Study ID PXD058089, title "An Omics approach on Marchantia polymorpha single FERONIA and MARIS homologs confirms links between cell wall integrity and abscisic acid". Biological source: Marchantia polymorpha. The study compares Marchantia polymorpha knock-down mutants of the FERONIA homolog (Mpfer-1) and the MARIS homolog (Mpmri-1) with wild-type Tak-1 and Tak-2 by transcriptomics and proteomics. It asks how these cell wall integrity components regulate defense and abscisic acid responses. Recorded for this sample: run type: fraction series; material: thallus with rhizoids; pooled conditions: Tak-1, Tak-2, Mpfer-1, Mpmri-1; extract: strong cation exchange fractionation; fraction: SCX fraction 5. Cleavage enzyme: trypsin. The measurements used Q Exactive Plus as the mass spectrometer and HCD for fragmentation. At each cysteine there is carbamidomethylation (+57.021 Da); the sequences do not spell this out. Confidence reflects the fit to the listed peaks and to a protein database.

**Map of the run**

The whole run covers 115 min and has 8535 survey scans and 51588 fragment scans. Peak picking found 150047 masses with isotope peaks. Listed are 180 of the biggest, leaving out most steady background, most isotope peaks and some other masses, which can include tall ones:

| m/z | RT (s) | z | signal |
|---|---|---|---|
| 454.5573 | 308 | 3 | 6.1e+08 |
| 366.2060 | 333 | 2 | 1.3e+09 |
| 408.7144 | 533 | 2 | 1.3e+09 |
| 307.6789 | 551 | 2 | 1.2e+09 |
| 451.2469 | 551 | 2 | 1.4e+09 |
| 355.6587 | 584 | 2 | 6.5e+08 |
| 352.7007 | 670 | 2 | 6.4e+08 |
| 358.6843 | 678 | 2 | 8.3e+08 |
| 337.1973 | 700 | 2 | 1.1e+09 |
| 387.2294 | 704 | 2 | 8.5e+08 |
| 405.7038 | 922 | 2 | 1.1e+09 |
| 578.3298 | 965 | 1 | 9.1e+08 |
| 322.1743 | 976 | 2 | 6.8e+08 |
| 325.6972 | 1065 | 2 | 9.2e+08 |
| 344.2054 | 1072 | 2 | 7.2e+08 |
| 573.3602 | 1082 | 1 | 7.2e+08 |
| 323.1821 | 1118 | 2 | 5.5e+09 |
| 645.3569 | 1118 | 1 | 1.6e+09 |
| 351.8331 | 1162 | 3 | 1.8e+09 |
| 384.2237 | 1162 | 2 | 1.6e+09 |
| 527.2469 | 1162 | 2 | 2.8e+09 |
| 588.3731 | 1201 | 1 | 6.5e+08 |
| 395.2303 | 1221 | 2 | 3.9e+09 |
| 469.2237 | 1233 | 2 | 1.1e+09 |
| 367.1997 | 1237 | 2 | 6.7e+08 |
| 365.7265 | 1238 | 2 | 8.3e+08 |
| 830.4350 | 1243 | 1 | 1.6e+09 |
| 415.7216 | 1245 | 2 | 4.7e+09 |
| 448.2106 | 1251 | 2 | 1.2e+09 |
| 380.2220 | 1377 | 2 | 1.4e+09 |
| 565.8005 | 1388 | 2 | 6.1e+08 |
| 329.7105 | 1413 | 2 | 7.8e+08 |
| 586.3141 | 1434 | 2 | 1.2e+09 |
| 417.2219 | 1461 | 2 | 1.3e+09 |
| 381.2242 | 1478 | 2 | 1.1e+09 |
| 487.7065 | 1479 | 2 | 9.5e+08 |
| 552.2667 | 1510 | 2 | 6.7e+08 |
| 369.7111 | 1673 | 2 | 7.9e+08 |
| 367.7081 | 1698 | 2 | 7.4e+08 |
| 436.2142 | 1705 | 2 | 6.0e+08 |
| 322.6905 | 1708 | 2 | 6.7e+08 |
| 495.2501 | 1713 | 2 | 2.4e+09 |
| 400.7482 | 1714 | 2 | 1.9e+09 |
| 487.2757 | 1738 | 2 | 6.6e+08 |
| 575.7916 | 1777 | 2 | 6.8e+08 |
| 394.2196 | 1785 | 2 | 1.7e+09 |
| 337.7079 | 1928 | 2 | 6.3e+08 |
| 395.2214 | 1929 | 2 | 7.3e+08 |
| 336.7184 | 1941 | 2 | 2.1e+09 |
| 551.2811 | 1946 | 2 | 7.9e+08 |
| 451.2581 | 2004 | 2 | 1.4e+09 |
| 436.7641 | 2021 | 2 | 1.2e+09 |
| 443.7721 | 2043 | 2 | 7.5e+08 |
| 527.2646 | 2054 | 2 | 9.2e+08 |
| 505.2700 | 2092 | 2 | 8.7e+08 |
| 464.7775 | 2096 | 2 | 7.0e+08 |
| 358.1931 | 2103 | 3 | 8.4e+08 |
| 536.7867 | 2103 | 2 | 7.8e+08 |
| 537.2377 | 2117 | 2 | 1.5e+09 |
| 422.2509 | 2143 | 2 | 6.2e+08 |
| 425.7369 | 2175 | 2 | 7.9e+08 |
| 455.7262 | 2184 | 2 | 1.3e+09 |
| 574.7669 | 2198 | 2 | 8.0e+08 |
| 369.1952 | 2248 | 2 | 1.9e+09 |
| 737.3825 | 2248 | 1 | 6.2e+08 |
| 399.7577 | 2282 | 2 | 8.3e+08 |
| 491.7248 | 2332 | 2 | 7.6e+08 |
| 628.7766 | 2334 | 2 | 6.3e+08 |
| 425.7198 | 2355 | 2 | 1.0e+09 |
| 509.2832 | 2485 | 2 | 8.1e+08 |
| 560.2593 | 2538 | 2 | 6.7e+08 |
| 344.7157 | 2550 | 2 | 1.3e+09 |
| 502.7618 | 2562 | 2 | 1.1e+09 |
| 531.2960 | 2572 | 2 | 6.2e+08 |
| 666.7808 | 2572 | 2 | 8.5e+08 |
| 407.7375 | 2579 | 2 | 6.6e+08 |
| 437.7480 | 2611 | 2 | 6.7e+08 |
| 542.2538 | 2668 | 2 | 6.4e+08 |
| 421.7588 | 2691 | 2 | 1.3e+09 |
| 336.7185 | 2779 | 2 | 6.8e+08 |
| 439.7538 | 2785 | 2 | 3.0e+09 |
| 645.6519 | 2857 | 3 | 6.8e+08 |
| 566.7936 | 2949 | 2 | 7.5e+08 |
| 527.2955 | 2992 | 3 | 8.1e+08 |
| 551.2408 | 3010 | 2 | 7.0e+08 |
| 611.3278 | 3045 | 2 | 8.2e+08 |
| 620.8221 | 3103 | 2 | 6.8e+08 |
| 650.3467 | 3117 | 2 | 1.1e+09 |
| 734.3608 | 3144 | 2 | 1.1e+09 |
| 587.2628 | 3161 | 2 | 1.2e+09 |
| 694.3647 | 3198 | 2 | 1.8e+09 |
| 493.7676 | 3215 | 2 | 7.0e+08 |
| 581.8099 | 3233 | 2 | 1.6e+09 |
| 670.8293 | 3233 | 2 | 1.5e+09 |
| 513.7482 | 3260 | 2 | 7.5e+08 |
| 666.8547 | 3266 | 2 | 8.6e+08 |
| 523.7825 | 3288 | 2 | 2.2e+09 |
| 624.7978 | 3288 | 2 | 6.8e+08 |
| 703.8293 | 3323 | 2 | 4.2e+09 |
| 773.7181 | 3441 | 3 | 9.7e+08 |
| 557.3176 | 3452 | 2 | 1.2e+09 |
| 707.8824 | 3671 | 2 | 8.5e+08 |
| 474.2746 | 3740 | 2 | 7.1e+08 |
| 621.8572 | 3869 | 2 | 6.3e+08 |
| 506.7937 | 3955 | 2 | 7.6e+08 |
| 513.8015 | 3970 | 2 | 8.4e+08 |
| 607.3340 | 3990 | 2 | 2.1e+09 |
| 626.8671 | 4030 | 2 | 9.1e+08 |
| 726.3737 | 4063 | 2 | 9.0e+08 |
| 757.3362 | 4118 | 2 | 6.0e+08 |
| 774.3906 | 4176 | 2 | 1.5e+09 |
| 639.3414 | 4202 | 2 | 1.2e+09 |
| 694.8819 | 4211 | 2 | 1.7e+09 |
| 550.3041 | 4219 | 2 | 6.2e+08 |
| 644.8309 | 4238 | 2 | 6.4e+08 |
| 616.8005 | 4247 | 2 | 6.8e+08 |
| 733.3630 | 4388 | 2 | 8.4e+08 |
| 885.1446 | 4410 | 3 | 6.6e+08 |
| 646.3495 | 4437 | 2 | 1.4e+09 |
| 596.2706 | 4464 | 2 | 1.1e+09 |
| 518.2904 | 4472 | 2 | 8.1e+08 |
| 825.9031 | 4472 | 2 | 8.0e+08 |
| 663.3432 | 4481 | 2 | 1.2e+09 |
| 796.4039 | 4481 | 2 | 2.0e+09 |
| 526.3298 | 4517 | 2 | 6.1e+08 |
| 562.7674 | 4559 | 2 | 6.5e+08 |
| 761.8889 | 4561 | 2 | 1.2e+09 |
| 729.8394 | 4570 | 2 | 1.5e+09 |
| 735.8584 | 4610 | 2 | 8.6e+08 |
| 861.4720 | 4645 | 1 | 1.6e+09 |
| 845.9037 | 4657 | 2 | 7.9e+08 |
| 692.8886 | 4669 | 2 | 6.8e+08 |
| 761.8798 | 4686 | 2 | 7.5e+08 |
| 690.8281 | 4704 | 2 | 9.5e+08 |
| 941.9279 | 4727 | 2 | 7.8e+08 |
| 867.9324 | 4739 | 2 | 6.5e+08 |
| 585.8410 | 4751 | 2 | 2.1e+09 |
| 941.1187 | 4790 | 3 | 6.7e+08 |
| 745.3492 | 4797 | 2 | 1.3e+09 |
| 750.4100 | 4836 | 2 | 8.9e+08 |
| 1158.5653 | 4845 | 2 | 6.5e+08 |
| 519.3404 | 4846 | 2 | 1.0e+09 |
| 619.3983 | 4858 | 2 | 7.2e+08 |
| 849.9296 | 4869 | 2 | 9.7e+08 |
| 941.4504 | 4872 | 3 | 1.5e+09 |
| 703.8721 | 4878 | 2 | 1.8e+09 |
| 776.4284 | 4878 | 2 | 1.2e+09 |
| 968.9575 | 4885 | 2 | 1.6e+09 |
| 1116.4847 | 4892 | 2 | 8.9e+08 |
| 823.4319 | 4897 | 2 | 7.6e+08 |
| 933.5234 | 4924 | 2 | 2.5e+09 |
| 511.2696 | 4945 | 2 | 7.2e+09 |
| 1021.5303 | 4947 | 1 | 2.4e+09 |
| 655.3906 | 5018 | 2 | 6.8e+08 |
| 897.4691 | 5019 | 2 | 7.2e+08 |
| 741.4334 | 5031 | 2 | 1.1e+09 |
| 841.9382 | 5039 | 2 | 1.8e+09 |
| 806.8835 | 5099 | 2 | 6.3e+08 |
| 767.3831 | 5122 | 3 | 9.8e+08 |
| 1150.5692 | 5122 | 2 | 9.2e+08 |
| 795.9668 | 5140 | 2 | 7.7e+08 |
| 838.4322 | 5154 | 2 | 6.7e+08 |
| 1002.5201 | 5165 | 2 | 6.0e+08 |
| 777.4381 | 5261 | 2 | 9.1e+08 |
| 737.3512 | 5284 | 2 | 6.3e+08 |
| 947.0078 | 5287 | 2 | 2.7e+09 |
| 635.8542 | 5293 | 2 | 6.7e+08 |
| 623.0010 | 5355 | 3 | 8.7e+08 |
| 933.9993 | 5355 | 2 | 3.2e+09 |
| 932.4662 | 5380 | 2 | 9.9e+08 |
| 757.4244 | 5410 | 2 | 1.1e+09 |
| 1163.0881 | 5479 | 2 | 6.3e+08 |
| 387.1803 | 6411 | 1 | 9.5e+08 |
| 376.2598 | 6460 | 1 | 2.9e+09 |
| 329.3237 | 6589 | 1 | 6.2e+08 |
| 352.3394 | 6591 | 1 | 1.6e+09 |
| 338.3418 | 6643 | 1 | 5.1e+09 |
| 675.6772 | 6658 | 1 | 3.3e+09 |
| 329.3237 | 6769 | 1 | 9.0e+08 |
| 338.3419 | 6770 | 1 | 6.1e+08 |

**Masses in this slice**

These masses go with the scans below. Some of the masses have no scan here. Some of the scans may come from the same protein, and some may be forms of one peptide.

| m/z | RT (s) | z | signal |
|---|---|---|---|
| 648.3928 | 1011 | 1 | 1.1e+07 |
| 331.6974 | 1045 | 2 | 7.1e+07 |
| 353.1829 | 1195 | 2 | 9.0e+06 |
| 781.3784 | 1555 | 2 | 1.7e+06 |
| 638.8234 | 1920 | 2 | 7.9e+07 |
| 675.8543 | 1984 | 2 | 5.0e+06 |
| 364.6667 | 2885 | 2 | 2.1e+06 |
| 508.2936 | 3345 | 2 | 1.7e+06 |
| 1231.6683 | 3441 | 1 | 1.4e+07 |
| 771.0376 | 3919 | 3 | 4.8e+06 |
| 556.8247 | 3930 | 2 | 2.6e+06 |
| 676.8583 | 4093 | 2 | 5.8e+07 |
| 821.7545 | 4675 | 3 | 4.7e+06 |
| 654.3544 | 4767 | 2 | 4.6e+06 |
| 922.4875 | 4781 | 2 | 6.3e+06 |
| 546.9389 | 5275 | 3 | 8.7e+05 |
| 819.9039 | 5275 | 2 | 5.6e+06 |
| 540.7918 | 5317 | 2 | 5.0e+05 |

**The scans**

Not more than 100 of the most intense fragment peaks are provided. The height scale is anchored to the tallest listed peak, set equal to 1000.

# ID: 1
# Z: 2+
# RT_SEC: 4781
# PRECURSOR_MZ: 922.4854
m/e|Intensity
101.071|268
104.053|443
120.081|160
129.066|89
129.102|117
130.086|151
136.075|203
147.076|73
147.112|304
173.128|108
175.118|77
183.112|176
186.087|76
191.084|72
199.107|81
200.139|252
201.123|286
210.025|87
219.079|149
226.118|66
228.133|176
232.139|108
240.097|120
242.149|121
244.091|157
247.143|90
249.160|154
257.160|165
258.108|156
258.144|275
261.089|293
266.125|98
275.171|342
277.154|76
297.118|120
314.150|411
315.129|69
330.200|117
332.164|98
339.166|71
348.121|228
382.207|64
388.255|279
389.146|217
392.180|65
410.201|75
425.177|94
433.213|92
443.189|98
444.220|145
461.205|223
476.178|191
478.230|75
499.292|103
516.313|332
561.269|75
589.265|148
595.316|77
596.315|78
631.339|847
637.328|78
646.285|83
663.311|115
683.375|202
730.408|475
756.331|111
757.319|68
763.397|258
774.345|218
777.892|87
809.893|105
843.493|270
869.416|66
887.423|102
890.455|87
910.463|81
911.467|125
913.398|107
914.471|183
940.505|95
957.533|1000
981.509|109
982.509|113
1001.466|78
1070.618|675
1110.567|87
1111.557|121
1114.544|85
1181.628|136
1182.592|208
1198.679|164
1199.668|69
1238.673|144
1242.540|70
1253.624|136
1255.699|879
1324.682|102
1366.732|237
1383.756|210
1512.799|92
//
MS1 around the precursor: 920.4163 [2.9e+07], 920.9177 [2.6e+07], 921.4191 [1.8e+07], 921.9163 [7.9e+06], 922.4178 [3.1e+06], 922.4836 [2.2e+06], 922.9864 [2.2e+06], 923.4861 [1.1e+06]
Assignments: y8 957.533, y11 1255.699, y5 631.339, y9 1070.618, y6 730.408, imm M 104.053, b3-H2O 314.150, y2 275.171, y4 516.313, y1 147.112, ME internal 261.089, b2 201.123, y3 388.255, y2-NH3 258.144, y7 843.493, imm Q 101.071, IN-CO internal 200.139, y12-NH3 1366.732, SME internal 348.121, b4 461.205, b7 774.345, MEQ internal 389.146, y12 1383.756, y12-H2O^2 683.375, SMEQ internal 476.178, IN internal 228.133, b2-H2O 183.112, y2-H2O 257.160, y10 1198.679, DQ internal 244.091, EQ internal 258.108, y1-NH3 130.086, SM internal 219.079, b5 589.265, y11-NH3 1238.673, QI internal 242.149, EQ-H2O internal 240.097, EQG-H2O internal 297.118, y1-H2O 129.102, b7-H2O 756.331, a2 173.128, y4-NH3 499.292, b8 887.423, EQGQ internal 443.189, b3 332.164, y8-NH3 940.505, y13 1512.799, a4 433.213, b10 1114.544, b6 646.285, b9 1001.466, QG internal 186.087, a5 561.269, SM-CO internal 191.084, EQG internal 315.129, b7-NH3 757.319, b8-H2O 869.416
ID: ISMEQGQINLVDQIQK, probability 99%
From: DNA-directed RNA polymerase subunit beta'' (rpoC2, P06274)

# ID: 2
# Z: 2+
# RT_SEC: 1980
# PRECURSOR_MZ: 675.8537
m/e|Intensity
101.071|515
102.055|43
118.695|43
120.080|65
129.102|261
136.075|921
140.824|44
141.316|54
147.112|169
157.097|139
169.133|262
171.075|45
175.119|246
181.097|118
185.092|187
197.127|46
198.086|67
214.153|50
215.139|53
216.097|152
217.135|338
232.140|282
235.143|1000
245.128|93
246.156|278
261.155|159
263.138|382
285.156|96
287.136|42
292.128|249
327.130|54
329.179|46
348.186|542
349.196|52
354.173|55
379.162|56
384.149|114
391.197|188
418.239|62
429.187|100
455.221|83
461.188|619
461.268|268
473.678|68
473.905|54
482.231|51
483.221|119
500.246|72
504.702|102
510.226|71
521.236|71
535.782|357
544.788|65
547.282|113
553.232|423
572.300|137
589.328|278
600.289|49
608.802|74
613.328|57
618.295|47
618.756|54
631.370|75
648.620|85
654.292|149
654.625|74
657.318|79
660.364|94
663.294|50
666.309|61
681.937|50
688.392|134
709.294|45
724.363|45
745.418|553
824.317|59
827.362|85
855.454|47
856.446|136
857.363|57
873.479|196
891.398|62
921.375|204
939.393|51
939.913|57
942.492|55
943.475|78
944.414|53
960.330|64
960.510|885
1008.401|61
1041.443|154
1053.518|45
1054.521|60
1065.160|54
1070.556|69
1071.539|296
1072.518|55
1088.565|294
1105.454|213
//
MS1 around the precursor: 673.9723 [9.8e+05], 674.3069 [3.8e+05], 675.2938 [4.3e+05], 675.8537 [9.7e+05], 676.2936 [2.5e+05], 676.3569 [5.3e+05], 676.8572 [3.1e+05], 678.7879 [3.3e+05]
Assignments: a2 235.143, imm Y 136.075, y9 960.510, y7 745.418, y3 348.186, imm Q 101.071, b2 263.138, y10-H2O^2 535.782, y10-NH3 1071.539, y10 1088.565, y5 589.328, y4 461.268, y1-H2O 129.102, YQ internal 292.128, y8 873.479, b3 391.197, y1 147.112, y2 261.155, QS internal 216.097, GV internal 157.097, y5-NH3 572.300, y8-NH3 856.446, y6 688.392, QGV internal 285.156, b2-H2O 245.128, y9-NH3 943.475, y10-H2O 1070.556, QS-H2O internal 198.086, y10^2 544.788, YQS internal 379.162, y9-H2O 942.492, QIS internal 329.179
ID: VYQSQGVQISNK, probability 99%
From: DNA-directed RNA polymerase subunit beta'' (rpoC2, P06274)

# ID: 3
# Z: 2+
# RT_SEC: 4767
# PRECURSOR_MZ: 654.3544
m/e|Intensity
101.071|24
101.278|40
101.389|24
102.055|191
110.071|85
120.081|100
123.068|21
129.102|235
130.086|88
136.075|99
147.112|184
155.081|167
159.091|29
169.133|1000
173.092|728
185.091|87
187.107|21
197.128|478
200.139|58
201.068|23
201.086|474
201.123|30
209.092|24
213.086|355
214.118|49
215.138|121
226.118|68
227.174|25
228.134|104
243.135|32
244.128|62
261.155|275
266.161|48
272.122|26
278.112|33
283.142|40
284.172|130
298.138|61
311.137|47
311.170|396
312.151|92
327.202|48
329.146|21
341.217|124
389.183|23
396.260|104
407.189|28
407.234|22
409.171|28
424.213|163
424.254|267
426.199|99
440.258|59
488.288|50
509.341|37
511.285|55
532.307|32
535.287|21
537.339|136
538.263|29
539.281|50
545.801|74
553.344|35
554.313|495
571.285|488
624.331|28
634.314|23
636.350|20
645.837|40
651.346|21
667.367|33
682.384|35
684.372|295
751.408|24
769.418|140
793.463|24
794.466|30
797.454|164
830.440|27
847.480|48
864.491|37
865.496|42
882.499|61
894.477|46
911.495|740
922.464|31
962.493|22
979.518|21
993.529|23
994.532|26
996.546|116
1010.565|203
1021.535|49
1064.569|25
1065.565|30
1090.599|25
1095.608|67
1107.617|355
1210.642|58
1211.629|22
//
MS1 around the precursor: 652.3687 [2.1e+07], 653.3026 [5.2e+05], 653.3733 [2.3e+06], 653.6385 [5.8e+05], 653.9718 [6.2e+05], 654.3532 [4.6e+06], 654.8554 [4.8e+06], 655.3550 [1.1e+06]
Assignments: PV-CO internal 169.133, y7 911.495, a2 173.092, y9^2 554.313, y4 571.285, PV internal 197.128, b2 201.086, PVN internal 311.170, y9 1107.617, y5 684.372, y2 261.155, PVNL internal 424.254, y1-H2O 129.102, y8 1010.565, imm E 102.055, y1 147.112, y6 797.454, y3 424.213, PVNLI internal 537.339, NLI internal 341.217, NL internal 228.134, imm F 120.081, imm Y 136.075, y1-NH3 130.086, y9-NH3^2 545.801, y2-NH3 244.128, b3 298.138, NL-CO internal 200.139, NLIF internal 488.288, VN internal 214.118, VNL internal 327.202, FY internal 311.137, y7-NH3 894.477, precursor-NH3^2 645.837, FY-CO internal 283.142, YN internal 278.112, IFYN internal 538.263, y3-NH3 407.189, b6 624.331, y8-NH3 isotope 994.532, LI internal 227.174, y9-NH3 1090.599, y8-NH3 993.529
ID: AEPVNLIFYNK, probability 99%
From: DNA-directed RNA polymerase subunit beta'' (rpoC2, P06274)

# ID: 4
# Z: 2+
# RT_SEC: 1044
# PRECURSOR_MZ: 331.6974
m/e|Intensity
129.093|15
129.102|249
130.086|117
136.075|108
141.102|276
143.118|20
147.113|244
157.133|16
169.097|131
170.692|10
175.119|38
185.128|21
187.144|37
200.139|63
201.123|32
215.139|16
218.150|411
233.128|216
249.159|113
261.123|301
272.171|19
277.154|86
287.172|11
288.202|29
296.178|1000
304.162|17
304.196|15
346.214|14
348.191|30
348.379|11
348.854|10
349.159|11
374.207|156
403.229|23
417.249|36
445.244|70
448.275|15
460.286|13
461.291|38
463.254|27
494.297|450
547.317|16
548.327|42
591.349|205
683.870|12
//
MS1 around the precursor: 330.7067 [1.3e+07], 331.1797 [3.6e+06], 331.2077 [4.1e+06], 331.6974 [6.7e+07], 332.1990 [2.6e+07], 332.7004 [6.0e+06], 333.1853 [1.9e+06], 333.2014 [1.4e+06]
Assignments: y6^2 296.178, y2 218.150, y1-H2O 129.102, y1 147.113, y6 591.349, b4 374.207, y1-NH3 130.086, b5 445.244, b2 200.139, a5 417.249, y2-NH3 201.123, y5 463.254, b3 287.172
ID: AKSSAAK, probability 70%
From: RING-type domain-containing protein (Mp_5g11660, A0AAF6BHC8), if the peptide is right

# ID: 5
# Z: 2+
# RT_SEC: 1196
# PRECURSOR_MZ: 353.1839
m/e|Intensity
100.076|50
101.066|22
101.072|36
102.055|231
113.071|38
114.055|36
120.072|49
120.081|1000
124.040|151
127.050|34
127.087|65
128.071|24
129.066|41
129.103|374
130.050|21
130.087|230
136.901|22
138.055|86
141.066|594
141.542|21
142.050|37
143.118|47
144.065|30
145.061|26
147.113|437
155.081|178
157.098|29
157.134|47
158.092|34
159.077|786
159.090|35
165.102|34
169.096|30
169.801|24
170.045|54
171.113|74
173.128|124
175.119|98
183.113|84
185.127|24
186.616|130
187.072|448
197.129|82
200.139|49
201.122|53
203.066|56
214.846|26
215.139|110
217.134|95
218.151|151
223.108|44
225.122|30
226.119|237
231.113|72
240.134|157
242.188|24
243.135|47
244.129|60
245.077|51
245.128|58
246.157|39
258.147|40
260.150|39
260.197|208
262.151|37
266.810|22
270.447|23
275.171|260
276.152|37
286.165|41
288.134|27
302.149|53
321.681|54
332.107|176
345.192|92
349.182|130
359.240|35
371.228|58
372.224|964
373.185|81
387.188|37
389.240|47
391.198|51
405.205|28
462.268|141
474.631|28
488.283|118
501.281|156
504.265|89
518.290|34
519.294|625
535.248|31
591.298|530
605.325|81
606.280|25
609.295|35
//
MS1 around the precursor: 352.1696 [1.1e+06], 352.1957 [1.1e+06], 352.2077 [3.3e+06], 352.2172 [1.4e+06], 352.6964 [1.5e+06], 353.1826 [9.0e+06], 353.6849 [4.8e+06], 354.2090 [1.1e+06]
Assignments: imm F 120.081, y4 372.224, a2 159.077, y5 519.294, b2 187.072, y1 147.113, y1-H2O 129.103, y3 275.171, PGA internal 226.119, imm E 102.055, y1-NH3 130.087, PG internal 155.081, y2 218.151, y4^2 186.616, FP-CO internal 217.134, FPGA internal 373.185, PG-CO internal 127.087, FP internal 245.128, FPG internal 302.149, y2-NH3 201.122, y2-H2O 200.139, GA internal 129.066, y3-NH3 258.147, y5^2 260.150, GA-CO internal 101.072
ID: GEFPGAK, probability 70%
From: Haloacid dehalogenase-like hydrolase domain-containing protein (AXG93_927s1110, A0A176VJC3), if the peptide is right

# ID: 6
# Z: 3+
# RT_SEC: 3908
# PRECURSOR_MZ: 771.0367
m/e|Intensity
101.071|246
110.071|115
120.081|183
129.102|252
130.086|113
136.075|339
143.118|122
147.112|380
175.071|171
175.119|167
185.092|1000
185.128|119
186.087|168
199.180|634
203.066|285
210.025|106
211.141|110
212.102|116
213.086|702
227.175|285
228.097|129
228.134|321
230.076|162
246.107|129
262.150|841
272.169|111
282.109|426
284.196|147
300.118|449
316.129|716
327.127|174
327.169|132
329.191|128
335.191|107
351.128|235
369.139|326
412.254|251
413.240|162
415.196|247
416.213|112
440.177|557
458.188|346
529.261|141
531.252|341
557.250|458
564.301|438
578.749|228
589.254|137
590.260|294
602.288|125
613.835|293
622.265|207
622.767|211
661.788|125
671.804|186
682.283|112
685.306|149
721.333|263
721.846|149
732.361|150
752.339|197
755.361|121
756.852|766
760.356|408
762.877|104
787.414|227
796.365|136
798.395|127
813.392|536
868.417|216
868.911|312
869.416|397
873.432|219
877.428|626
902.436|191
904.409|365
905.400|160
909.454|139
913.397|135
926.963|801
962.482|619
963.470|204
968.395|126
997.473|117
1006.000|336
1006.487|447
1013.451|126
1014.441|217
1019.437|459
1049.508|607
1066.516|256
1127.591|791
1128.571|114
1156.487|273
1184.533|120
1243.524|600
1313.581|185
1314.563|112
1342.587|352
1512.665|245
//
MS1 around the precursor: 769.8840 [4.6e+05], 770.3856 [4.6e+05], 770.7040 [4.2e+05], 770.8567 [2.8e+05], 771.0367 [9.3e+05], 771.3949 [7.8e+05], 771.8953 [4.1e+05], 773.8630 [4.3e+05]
Assignments: a2 185.092, y2 262.150, y19^2 926.963, y16^2 756.852, b2 213.086, y18^2 877.428, y20^2 962.482, y22^2 1049.508, y13 1243.524, b5-H2O 440.177, y17^2 813.392, y11 1019.437, b6 557.250, b3 300.118, b3-H2O 282.109, y8 760.356, y18-NH3^2 isotope 869.416, y10 904.409, y14 1342.587, b5 458.188, y5 531.252, y21^2 1006.000, b4-H2O 369.139, VQ internal 228.134, y18-NH3^2 868.911, DS internal 203.066, y12 1156.487, y15^2 721.333, AVQI internal 412.254, y9-H2O^2 415.196, imm Q 101.071, y12^2 578.749, y18-H2O^2 868.417, y13^2 isotope 622.767, y13^2 622.265, y14^2 671.804, SS internal 175.071, y1 175.119, b15^2 732.361, b7 685.306, IAV internal 284.196, a6 529.261, SSA-H2O internal 228.097, SSA internal 246.107, b8 798.395, y6 602.288, IA internal 185.128, y21-NH3^2 997.473, imm H 110.071
ID: DPSSAVQIAVVSHDGSSAAGPDSR picked at isotope +1, probability 99%
From: mitogen-activated protein kinase kinase kinase (AXG93_868s1470, A0A176VK30)

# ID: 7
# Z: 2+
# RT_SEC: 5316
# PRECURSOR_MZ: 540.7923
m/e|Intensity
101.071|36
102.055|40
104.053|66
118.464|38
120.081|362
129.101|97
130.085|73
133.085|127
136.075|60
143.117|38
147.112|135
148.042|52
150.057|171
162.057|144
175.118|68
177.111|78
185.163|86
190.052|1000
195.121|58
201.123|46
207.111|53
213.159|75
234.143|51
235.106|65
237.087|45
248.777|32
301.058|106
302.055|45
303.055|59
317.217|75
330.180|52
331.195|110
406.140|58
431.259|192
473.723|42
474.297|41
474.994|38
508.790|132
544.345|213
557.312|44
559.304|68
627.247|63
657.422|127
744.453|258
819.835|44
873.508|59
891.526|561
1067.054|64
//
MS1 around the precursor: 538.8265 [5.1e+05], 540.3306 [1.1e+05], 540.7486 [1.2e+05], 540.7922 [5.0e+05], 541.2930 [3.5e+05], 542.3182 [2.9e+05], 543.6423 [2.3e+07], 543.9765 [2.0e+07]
Assignments: b1 190.052, y8 891.526, imm F 120.081, y7 744.453, y5 544.345, y4 431.259, a1 162.057, y1 147.112, precursor-CH4SO^2 508.790, y6 657.422, y1-H2O 129.101, y3 317.217, y1-NH3 130.085, imm M 104.053, FS internal 235.106, y8-H2O 873.508, b3-H2O 406.140, FS-CO internal 207.111, SI internal 201.123
ID: [Acetyl]-M[Oxidation]FSIINGLK, probability 99%
From: NAD(P)H-quinone oxidoreductase subunit I, chloroplastic (ndhI, P06253)

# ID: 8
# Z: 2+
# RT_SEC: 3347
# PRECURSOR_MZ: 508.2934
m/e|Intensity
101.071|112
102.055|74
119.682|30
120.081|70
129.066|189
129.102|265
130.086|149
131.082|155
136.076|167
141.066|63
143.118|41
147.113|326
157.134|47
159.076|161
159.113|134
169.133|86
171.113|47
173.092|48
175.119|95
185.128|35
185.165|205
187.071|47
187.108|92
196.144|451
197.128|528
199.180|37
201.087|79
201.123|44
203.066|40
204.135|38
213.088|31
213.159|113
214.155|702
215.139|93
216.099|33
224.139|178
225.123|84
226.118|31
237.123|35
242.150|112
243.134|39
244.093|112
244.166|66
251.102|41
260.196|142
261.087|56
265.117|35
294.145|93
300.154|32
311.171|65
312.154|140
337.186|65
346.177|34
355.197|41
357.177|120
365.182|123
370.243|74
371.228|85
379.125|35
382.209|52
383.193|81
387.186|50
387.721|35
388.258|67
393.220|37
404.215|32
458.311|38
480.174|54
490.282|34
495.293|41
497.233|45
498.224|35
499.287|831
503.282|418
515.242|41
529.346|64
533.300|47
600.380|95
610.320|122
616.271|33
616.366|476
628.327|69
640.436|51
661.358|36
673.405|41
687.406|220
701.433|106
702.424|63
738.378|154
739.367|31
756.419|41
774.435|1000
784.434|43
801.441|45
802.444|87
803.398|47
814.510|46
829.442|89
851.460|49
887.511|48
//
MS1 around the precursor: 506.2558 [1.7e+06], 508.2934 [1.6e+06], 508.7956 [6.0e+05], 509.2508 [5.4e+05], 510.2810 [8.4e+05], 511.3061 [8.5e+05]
Assignments: y7 774.435, precursor-H2O^2 499.287, a2 214.155, y5 616.366, y4 503.282, y1 147.113, y1-H2O 129.102, y6 687.406, b2-H2O 224.139, SA internal 159.076, SA-CO internal 131.082, b7-H2O 738.378, y1-NH3 130.086, y2 260.196, b3-NH3 312.154, b6-H2O 610.320, LDQ internal 357.177, a1 101.071, b2 242.150, DQ internal 244.093, y3-NH3 371.228, b2-NH3 225.123, b4-NH3 383.193, y3-H2O 370.243, b6 628.327, y3 388.258, b3-H2O 311.171, SA-H2O internal 141.066, b4-H2O 382.209, SALD internal 387.186, b8-H2O 851.460, y8 887.511, AL-CO internal 157.134, IS internal 201.123, b5-H2O 495.293, y7-H2O 756.419, y7^2 387.721, AL internal 185.128, DQ-CO internal 216.099, ALD internal 300.154, b7-NH3 739.367
ID: QISALDQLK, probability 99%
From: mitogen-activated protein kinase kinase kinase (AXG93_868s1470, A0A176VK30)

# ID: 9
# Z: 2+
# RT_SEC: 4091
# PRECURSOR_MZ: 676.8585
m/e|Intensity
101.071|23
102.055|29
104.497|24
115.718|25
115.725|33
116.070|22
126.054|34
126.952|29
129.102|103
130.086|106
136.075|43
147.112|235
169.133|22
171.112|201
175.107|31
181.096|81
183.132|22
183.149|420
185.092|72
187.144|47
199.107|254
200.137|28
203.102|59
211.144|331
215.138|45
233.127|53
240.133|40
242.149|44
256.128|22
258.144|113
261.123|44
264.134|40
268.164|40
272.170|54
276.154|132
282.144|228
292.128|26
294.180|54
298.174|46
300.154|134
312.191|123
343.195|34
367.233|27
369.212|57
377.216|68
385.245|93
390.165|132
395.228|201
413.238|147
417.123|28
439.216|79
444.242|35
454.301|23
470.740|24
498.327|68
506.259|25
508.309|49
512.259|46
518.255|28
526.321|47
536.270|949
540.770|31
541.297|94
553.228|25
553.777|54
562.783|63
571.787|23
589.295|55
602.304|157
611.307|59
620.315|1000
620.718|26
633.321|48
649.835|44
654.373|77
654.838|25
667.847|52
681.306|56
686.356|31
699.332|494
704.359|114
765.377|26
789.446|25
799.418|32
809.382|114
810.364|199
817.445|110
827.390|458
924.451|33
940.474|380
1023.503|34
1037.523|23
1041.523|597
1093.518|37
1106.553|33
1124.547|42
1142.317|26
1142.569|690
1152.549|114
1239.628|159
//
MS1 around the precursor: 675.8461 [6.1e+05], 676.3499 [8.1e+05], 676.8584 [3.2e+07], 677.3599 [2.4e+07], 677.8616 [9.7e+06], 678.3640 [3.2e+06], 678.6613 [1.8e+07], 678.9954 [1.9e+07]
Assignments: y10^2 620.315, y4 536.270, y9 1142.569, y8 1041.523, y5 699.332, y6 827.390, a2 183.149, y7 940.474, b2 211.144, PT internal 199.107, y1 147.112, PTT-H2O internal 282.144, PT-CO internal 171.112, b4-H2O 395.228, y6-NH3 810.364, y10 1239.628, b4 413.238, PTT internal 300.154, PYE internal 390.165, y2 276.154, b3 312.191, PTTIQY internal 704.359, y6-H2O 809.382, y2-H2O 258.144, b7 817.445, y1-NH3 130.086, y1-H2O 129.102, PTTIQ internal 541.297, a4 385.245, PT-H2O internal 181.096, y3 439.216, TT-H2O internal 185.092, a5 498.327, y9-H2O^2 562.783, TT internal 203.102, y10-H2O^2 611.307, b3-H2O 294.180, YP-CO internal 233.127, precursor-H2O^2 667.847, b5-H2O 508.309, TI-CO internal 187.144, b5 526.321, y8-H2O^2 512.259, TI internal 215.138, IQ internal 242.149, YP internal 261.123, imm Y 136.075, QY-CO internal 264.134, TTIQ internal 444.242, TIQ internal 343.195, y8-H2O 1023.503, TT-CO internal 175.107, imm E 102.055, y4-H2O 518.255, QY internal 292.128, YPYE internal 553.228, a7 789.446, TIQY internal 506.259, y7^2 470.740, imm Q 101.071, y9^2 571.787
ID: LPTTIQYPYEK, probability 99%
From: NAD(P)H-quinone oxidoreductase subunit I, chloroplastic (ndhI, P06253)

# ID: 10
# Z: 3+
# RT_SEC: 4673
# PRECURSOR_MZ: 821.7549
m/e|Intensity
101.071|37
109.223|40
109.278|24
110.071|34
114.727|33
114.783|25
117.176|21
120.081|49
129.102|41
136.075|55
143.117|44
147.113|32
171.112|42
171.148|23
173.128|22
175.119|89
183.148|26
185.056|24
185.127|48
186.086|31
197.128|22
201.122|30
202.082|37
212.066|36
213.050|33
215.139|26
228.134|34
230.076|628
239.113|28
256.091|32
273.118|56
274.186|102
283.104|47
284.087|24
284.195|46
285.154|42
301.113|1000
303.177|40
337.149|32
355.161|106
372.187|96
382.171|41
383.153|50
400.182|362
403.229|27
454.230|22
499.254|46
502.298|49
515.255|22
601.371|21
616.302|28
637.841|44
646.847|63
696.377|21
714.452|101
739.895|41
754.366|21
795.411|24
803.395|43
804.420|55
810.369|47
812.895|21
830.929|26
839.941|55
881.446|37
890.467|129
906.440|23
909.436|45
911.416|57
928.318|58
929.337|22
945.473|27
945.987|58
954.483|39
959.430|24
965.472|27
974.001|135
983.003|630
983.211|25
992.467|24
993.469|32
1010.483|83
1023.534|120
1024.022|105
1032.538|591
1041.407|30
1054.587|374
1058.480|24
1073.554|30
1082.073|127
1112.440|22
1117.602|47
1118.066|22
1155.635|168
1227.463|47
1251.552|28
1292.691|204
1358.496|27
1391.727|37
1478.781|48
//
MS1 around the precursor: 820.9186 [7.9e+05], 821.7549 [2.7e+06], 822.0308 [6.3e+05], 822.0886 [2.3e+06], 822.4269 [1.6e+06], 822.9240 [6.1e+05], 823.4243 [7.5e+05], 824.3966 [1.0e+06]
Assignments: b3 301.113, y18^2 983.003, b2 230.076, y19^2 1032.538, y9 1054.587, b4 400.182, y11 1292.691, y10 1155.635, y18-H2O^2 974.001, y16^2 890.467, y20^2 1082.073, y19-H2O^2 1023.534, y19-NH3^2 1024.022, y2 274.186, y6 714.452, a4 372.187, y1 175.119, y11^2 646.847, y17-NH3^2 945.987, a3 273.118, y15^2 839.941, y14^2 804.420, b4-NH3 383.153, y4 502.298, y13 1478.781, b3-H2O 283.104, b5 499.254, y11-H2O^2 637.841, AV-CO internal 143.117, NAV internal 285.154, AV internal 171.112, b4-H2O 382.171, y13^2 739.895, y17^2 954.483, imm Q 101.071, a2 202.082, b2-H2O 212.066, imm H 110.071, b2-NH3 213.050, NA internal 186.086, y20-NH3^2 1073.554, HT internal 239.113, y3 403.229, y15-H2O^2 830.929, b3-NH3 284.087, y14-H2O^2 795.411, PQDL internal 454.230, y12^2 696.377, y5 601.371
ID: DNAVVGQTAESVHTPQDLVVEVR, probability 99%
From: mitogen-activated protein kinase kinase kinase (AXG93_868s1470, A0A176VK30)

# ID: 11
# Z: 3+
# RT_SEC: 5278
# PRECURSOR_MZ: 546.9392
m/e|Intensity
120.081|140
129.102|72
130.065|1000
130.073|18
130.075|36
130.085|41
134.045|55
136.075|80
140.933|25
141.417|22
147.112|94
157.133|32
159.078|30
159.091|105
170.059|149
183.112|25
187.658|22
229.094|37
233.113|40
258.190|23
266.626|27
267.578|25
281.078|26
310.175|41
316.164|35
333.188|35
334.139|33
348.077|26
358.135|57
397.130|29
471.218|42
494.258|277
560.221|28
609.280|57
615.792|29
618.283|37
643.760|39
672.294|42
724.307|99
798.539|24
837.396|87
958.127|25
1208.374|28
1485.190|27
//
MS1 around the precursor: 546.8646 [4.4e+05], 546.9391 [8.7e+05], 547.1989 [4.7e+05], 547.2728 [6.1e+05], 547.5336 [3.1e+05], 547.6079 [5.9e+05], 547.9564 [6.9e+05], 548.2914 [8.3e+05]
Assignments: y4 494.258, imm F 120.081, y6 724.307, y1 147.112, y7 837.396, imm Y 136.075, y1-H2O 129.102, b3 358.135, y5 609.280, b6-NH3 672.294, b4 471.218, y2 310.175, y1-NH3 130.085, b5 618.283, b2 229.094
ID: NNEIFAILDDPSYK, probability 99%
From: DNA-directed RNA polymerase subunit beta'' (rpoC2, P06274)

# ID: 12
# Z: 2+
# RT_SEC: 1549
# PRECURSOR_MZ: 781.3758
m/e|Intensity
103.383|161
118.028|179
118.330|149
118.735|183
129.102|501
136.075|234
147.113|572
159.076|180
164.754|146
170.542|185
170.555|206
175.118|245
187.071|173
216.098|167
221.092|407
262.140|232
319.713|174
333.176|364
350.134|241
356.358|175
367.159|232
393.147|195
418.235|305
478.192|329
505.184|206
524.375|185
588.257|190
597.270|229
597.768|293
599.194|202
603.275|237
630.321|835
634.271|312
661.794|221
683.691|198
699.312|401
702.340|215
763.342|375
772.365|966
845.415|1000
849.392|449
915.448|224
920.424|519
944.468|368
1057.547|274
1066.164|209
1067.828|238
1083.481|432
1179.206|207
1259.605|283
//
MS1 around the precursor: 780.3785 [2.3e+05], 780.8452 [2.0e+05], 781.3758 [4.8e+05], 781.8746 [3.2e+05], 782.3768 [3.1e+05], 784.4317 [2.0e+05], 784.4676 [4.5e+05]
Assignments: y7 845.415, precursor-H2O^2 772.365, y5 630.321, y8 944.468, y3 418.235, y11 1259.605, y9 1057.547, y1 175.118, y13^2 702.340, b6 505.184, b2 159.076, b3 216.098
ID: TGGSSDLVSQPDKDR, probability 99%
From: Small acidic protein-like domain-containing protein (AXG93_2841s1210, A0A176WR45)

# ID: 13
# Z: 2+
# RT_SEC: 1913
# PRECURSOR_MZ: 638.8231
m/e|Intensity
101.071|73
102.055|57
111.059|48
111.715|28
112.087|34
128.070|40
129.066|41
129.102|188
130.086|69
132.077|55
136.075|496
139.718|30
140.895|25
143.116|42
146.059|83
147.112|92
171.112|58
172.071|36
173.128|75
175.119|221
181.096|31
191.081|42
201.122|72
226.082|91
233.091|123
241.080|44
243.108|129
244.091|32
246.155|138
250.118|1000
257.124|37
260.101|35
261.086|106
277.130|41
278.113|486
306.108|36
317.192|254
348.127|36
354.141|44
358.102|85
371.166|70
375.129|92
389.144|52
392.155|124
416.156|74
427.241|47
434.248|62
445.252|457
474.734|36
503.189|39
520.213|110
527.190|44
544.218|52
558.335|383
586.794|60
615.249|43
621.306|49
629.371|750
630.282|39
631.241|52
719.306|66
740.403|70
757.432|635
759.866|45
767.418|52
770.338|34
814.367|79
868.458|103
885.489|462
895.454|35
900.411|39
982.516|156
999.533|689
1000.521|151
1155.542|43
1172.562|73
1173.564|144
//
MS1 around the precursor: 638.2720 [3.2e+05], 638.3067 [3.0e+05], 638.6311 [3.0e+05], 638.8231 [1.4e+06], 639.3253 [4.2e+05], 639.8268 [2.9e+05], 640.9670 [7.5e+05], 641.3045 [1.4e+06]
Assignments: a2 250.118, y6 629.371, y9 999.533, y7 757.432, imm Y 136.075, b2 278.113, y8 885.489, y4 445.252, y5 558.335, y3 317.192, y1 175.119, y2 246.155, NQ internal 243.108, b3 392.155, b4 520.213, b2-NH3 261.086, y8-NH3 868.458, b3-NH3 375.129, imm Q 101.071, NQQ internal 371.166, y7-NH3 740.403, b6 719.306, b5-NH3 631.241, y4-H2O 427.241, b4-NH3 503.189, QQ internal 257.124, b2-H2O 260.101, imm R-NH3 112.087
ID: NYNQQAIQAAR, probability 99%
From: NAD(P)H-quinone oxidoreductase subunit I, chloroplastic (ndhI, P06253)

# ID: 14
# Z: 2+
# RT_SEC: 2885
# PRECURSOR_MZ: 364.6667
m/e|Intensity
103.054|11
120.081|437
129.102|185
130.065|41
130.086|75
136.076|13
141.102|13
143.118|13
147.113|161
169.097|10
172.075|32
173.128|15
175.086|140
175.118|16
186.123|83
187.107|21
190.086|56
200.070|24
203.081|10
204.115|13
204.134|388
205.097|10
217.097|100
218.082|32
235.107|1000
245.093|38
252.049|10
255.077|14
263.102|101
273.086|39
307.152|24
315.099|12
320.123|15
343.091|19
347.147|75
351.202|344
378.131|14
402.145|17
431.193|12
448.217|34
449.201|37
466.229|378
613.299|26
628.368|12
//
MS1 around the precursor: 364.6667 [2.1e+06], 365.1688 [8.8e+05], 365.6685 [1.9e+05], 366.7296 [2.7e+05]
Assignments: nothing assigned
ID: not identified

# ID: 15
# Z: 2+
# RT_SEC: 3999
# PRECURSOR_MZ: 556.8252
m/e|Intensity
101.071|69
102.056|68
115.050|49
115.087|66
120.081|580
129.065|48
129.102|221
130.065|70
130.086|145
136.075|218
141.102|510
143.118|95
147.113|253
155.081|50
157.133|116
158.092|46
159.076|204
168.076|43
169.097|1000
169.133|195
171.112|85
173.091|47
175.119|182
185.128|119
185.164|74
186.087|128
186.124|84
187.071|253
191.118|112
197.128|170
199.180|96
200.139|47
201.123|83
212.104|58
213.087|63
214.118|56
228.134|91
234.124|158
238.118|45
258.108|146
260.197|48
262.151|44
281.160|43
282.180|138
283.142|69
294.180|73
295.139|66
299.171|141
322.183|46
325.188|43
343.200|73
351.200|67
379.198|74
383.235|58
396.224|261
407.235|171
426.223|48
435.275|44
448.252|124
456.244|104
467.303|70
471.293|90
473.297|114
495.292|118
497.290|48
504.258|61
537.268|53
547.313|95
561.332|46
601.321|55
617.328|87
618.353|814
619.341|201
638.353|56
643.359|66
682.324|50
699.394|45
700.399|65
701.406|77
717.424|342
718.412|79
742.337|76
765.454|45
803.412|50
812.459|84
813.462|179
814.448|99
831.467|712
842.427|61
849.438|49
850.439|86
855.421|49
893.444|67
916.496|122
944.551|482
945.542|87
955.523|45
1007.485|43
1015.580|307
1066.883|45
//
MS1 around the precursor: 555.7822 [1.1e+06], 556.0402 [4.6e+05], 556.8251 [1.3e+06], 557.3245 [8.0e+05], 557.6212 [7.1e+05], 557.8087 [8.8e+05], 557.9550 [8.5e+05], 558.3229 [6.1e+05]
Assignments: b2 169.097, y6 618.353, y8 831.467, a2 141.102, y9 944.551, y7 717.424, y10 1015.580, b4 396.224, y1 175.119, y8-H2O 813.462, y8-H2O^2 407.235, AIN internal 299.171, b3 282.180, y4 448.252, AI internal 185.128, b5 495.292, AI-CO internal 157.133, y8-NH3 814.448, GL-CO internal 143.118, IN internal 228.134, GL internal 171.112, NV-CO internal 186.124, LS internal 201.123, b4-NH3 379.198, y7-NH3 700.399, NV internal 214.118, IN-CO internal 200.139, y1-NH3 158.092, y5 561.332, y2 262.151
ID: PAINVGLSVSR, probability 90%
From: ATP synthase subunit alpha, mitochondrial (ATPA, P26854)

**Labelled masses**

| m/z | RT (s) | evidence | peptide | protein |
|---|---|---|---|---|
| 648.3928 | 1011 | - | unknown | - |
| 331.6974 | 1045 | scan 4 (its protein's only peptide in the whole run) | AKSSAAK (uncertain) | RING-type domain-containing protein (A0AAF6BHC8), if the peptide is right (rests on one peptide) |
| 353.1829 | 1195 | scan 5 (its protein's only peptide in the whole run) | GEFPGAK (uncertain) | Haloacid dehalogenase-like hydrolase domain-containing protein (A0A176VJC3), if the peptide is right (rests on one peptide) |
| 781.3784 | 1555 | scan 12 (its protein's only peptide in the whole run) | TGGSSDLVSQPDKDR | Small acidic protein-like domain-containing protein (A0A176WR45) (rests on one peptide) |
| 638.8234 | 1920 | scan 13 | NYNQQAIQAAR | ndhI |
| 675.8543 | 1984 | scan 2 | VYQSQGVQISNK | rpoC2 |
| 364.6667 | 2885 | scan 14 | unknown | - |
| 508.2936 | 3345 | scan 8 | QISALDQLK | mitogen-activated protein kinase kinase kinase (A0A176VK30) |
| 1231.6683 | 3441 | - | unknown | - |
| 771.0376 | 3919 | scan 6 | DPSSAVQIAVVSHDGSSAAGPDSR picked at isotope +1 | mitogen-activated protein kinase kinase kinase (A0A176VK30) |
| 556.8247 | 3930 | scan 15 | PAINVGLSVSR | ATPA |
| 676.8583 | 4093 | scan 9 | LPTTIQYPYEK | ndhI |
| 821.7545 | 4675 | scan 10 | DNAVVGQTAESVHTPQDLVVEVR | mitogen-activated protein kinase kinase kinase (A0A176VK30) |
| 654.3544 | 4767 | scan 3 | AEPVNLIFYNK | rpoC2 |
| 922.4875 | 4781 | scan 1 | ISMEQGQINLVDQIQK | rpoC2 |
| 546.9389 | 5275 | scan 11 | NNEIFAILDDPSYK | rpoC2 |
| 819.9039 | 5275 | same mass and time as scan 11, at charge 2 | NNEIFAILDDPSYK | rpoC2 |
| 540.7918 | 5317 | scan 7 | [Acetyl]-M[Oxidation]FSIINGLK | ndhI |

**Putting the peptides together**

- Scans 1, 2, 3 and 11: 4 peptides of DNA-directed RNA polymerase subunit beta'' (rpoC2, P06274). These scans cover residues 2-12, 591-604 and 1185-1212 of its 1386 residues.
- Scans 6, 8 and 10: 3 peptides of mitogen-activated protein kinase kinase kinase (AXG93_868s1470, A0A176VK30). These scans cover residues 443-489 and 710-718 of its 875 residues.
- Scans 7, 9 and 13: 3 peptides of NAD(P)H-quinone oxidoreductase subunit I, chloroplastic (ndhI, P06253). These scans cover residues 1-20 and 36-46 of its 183 residues.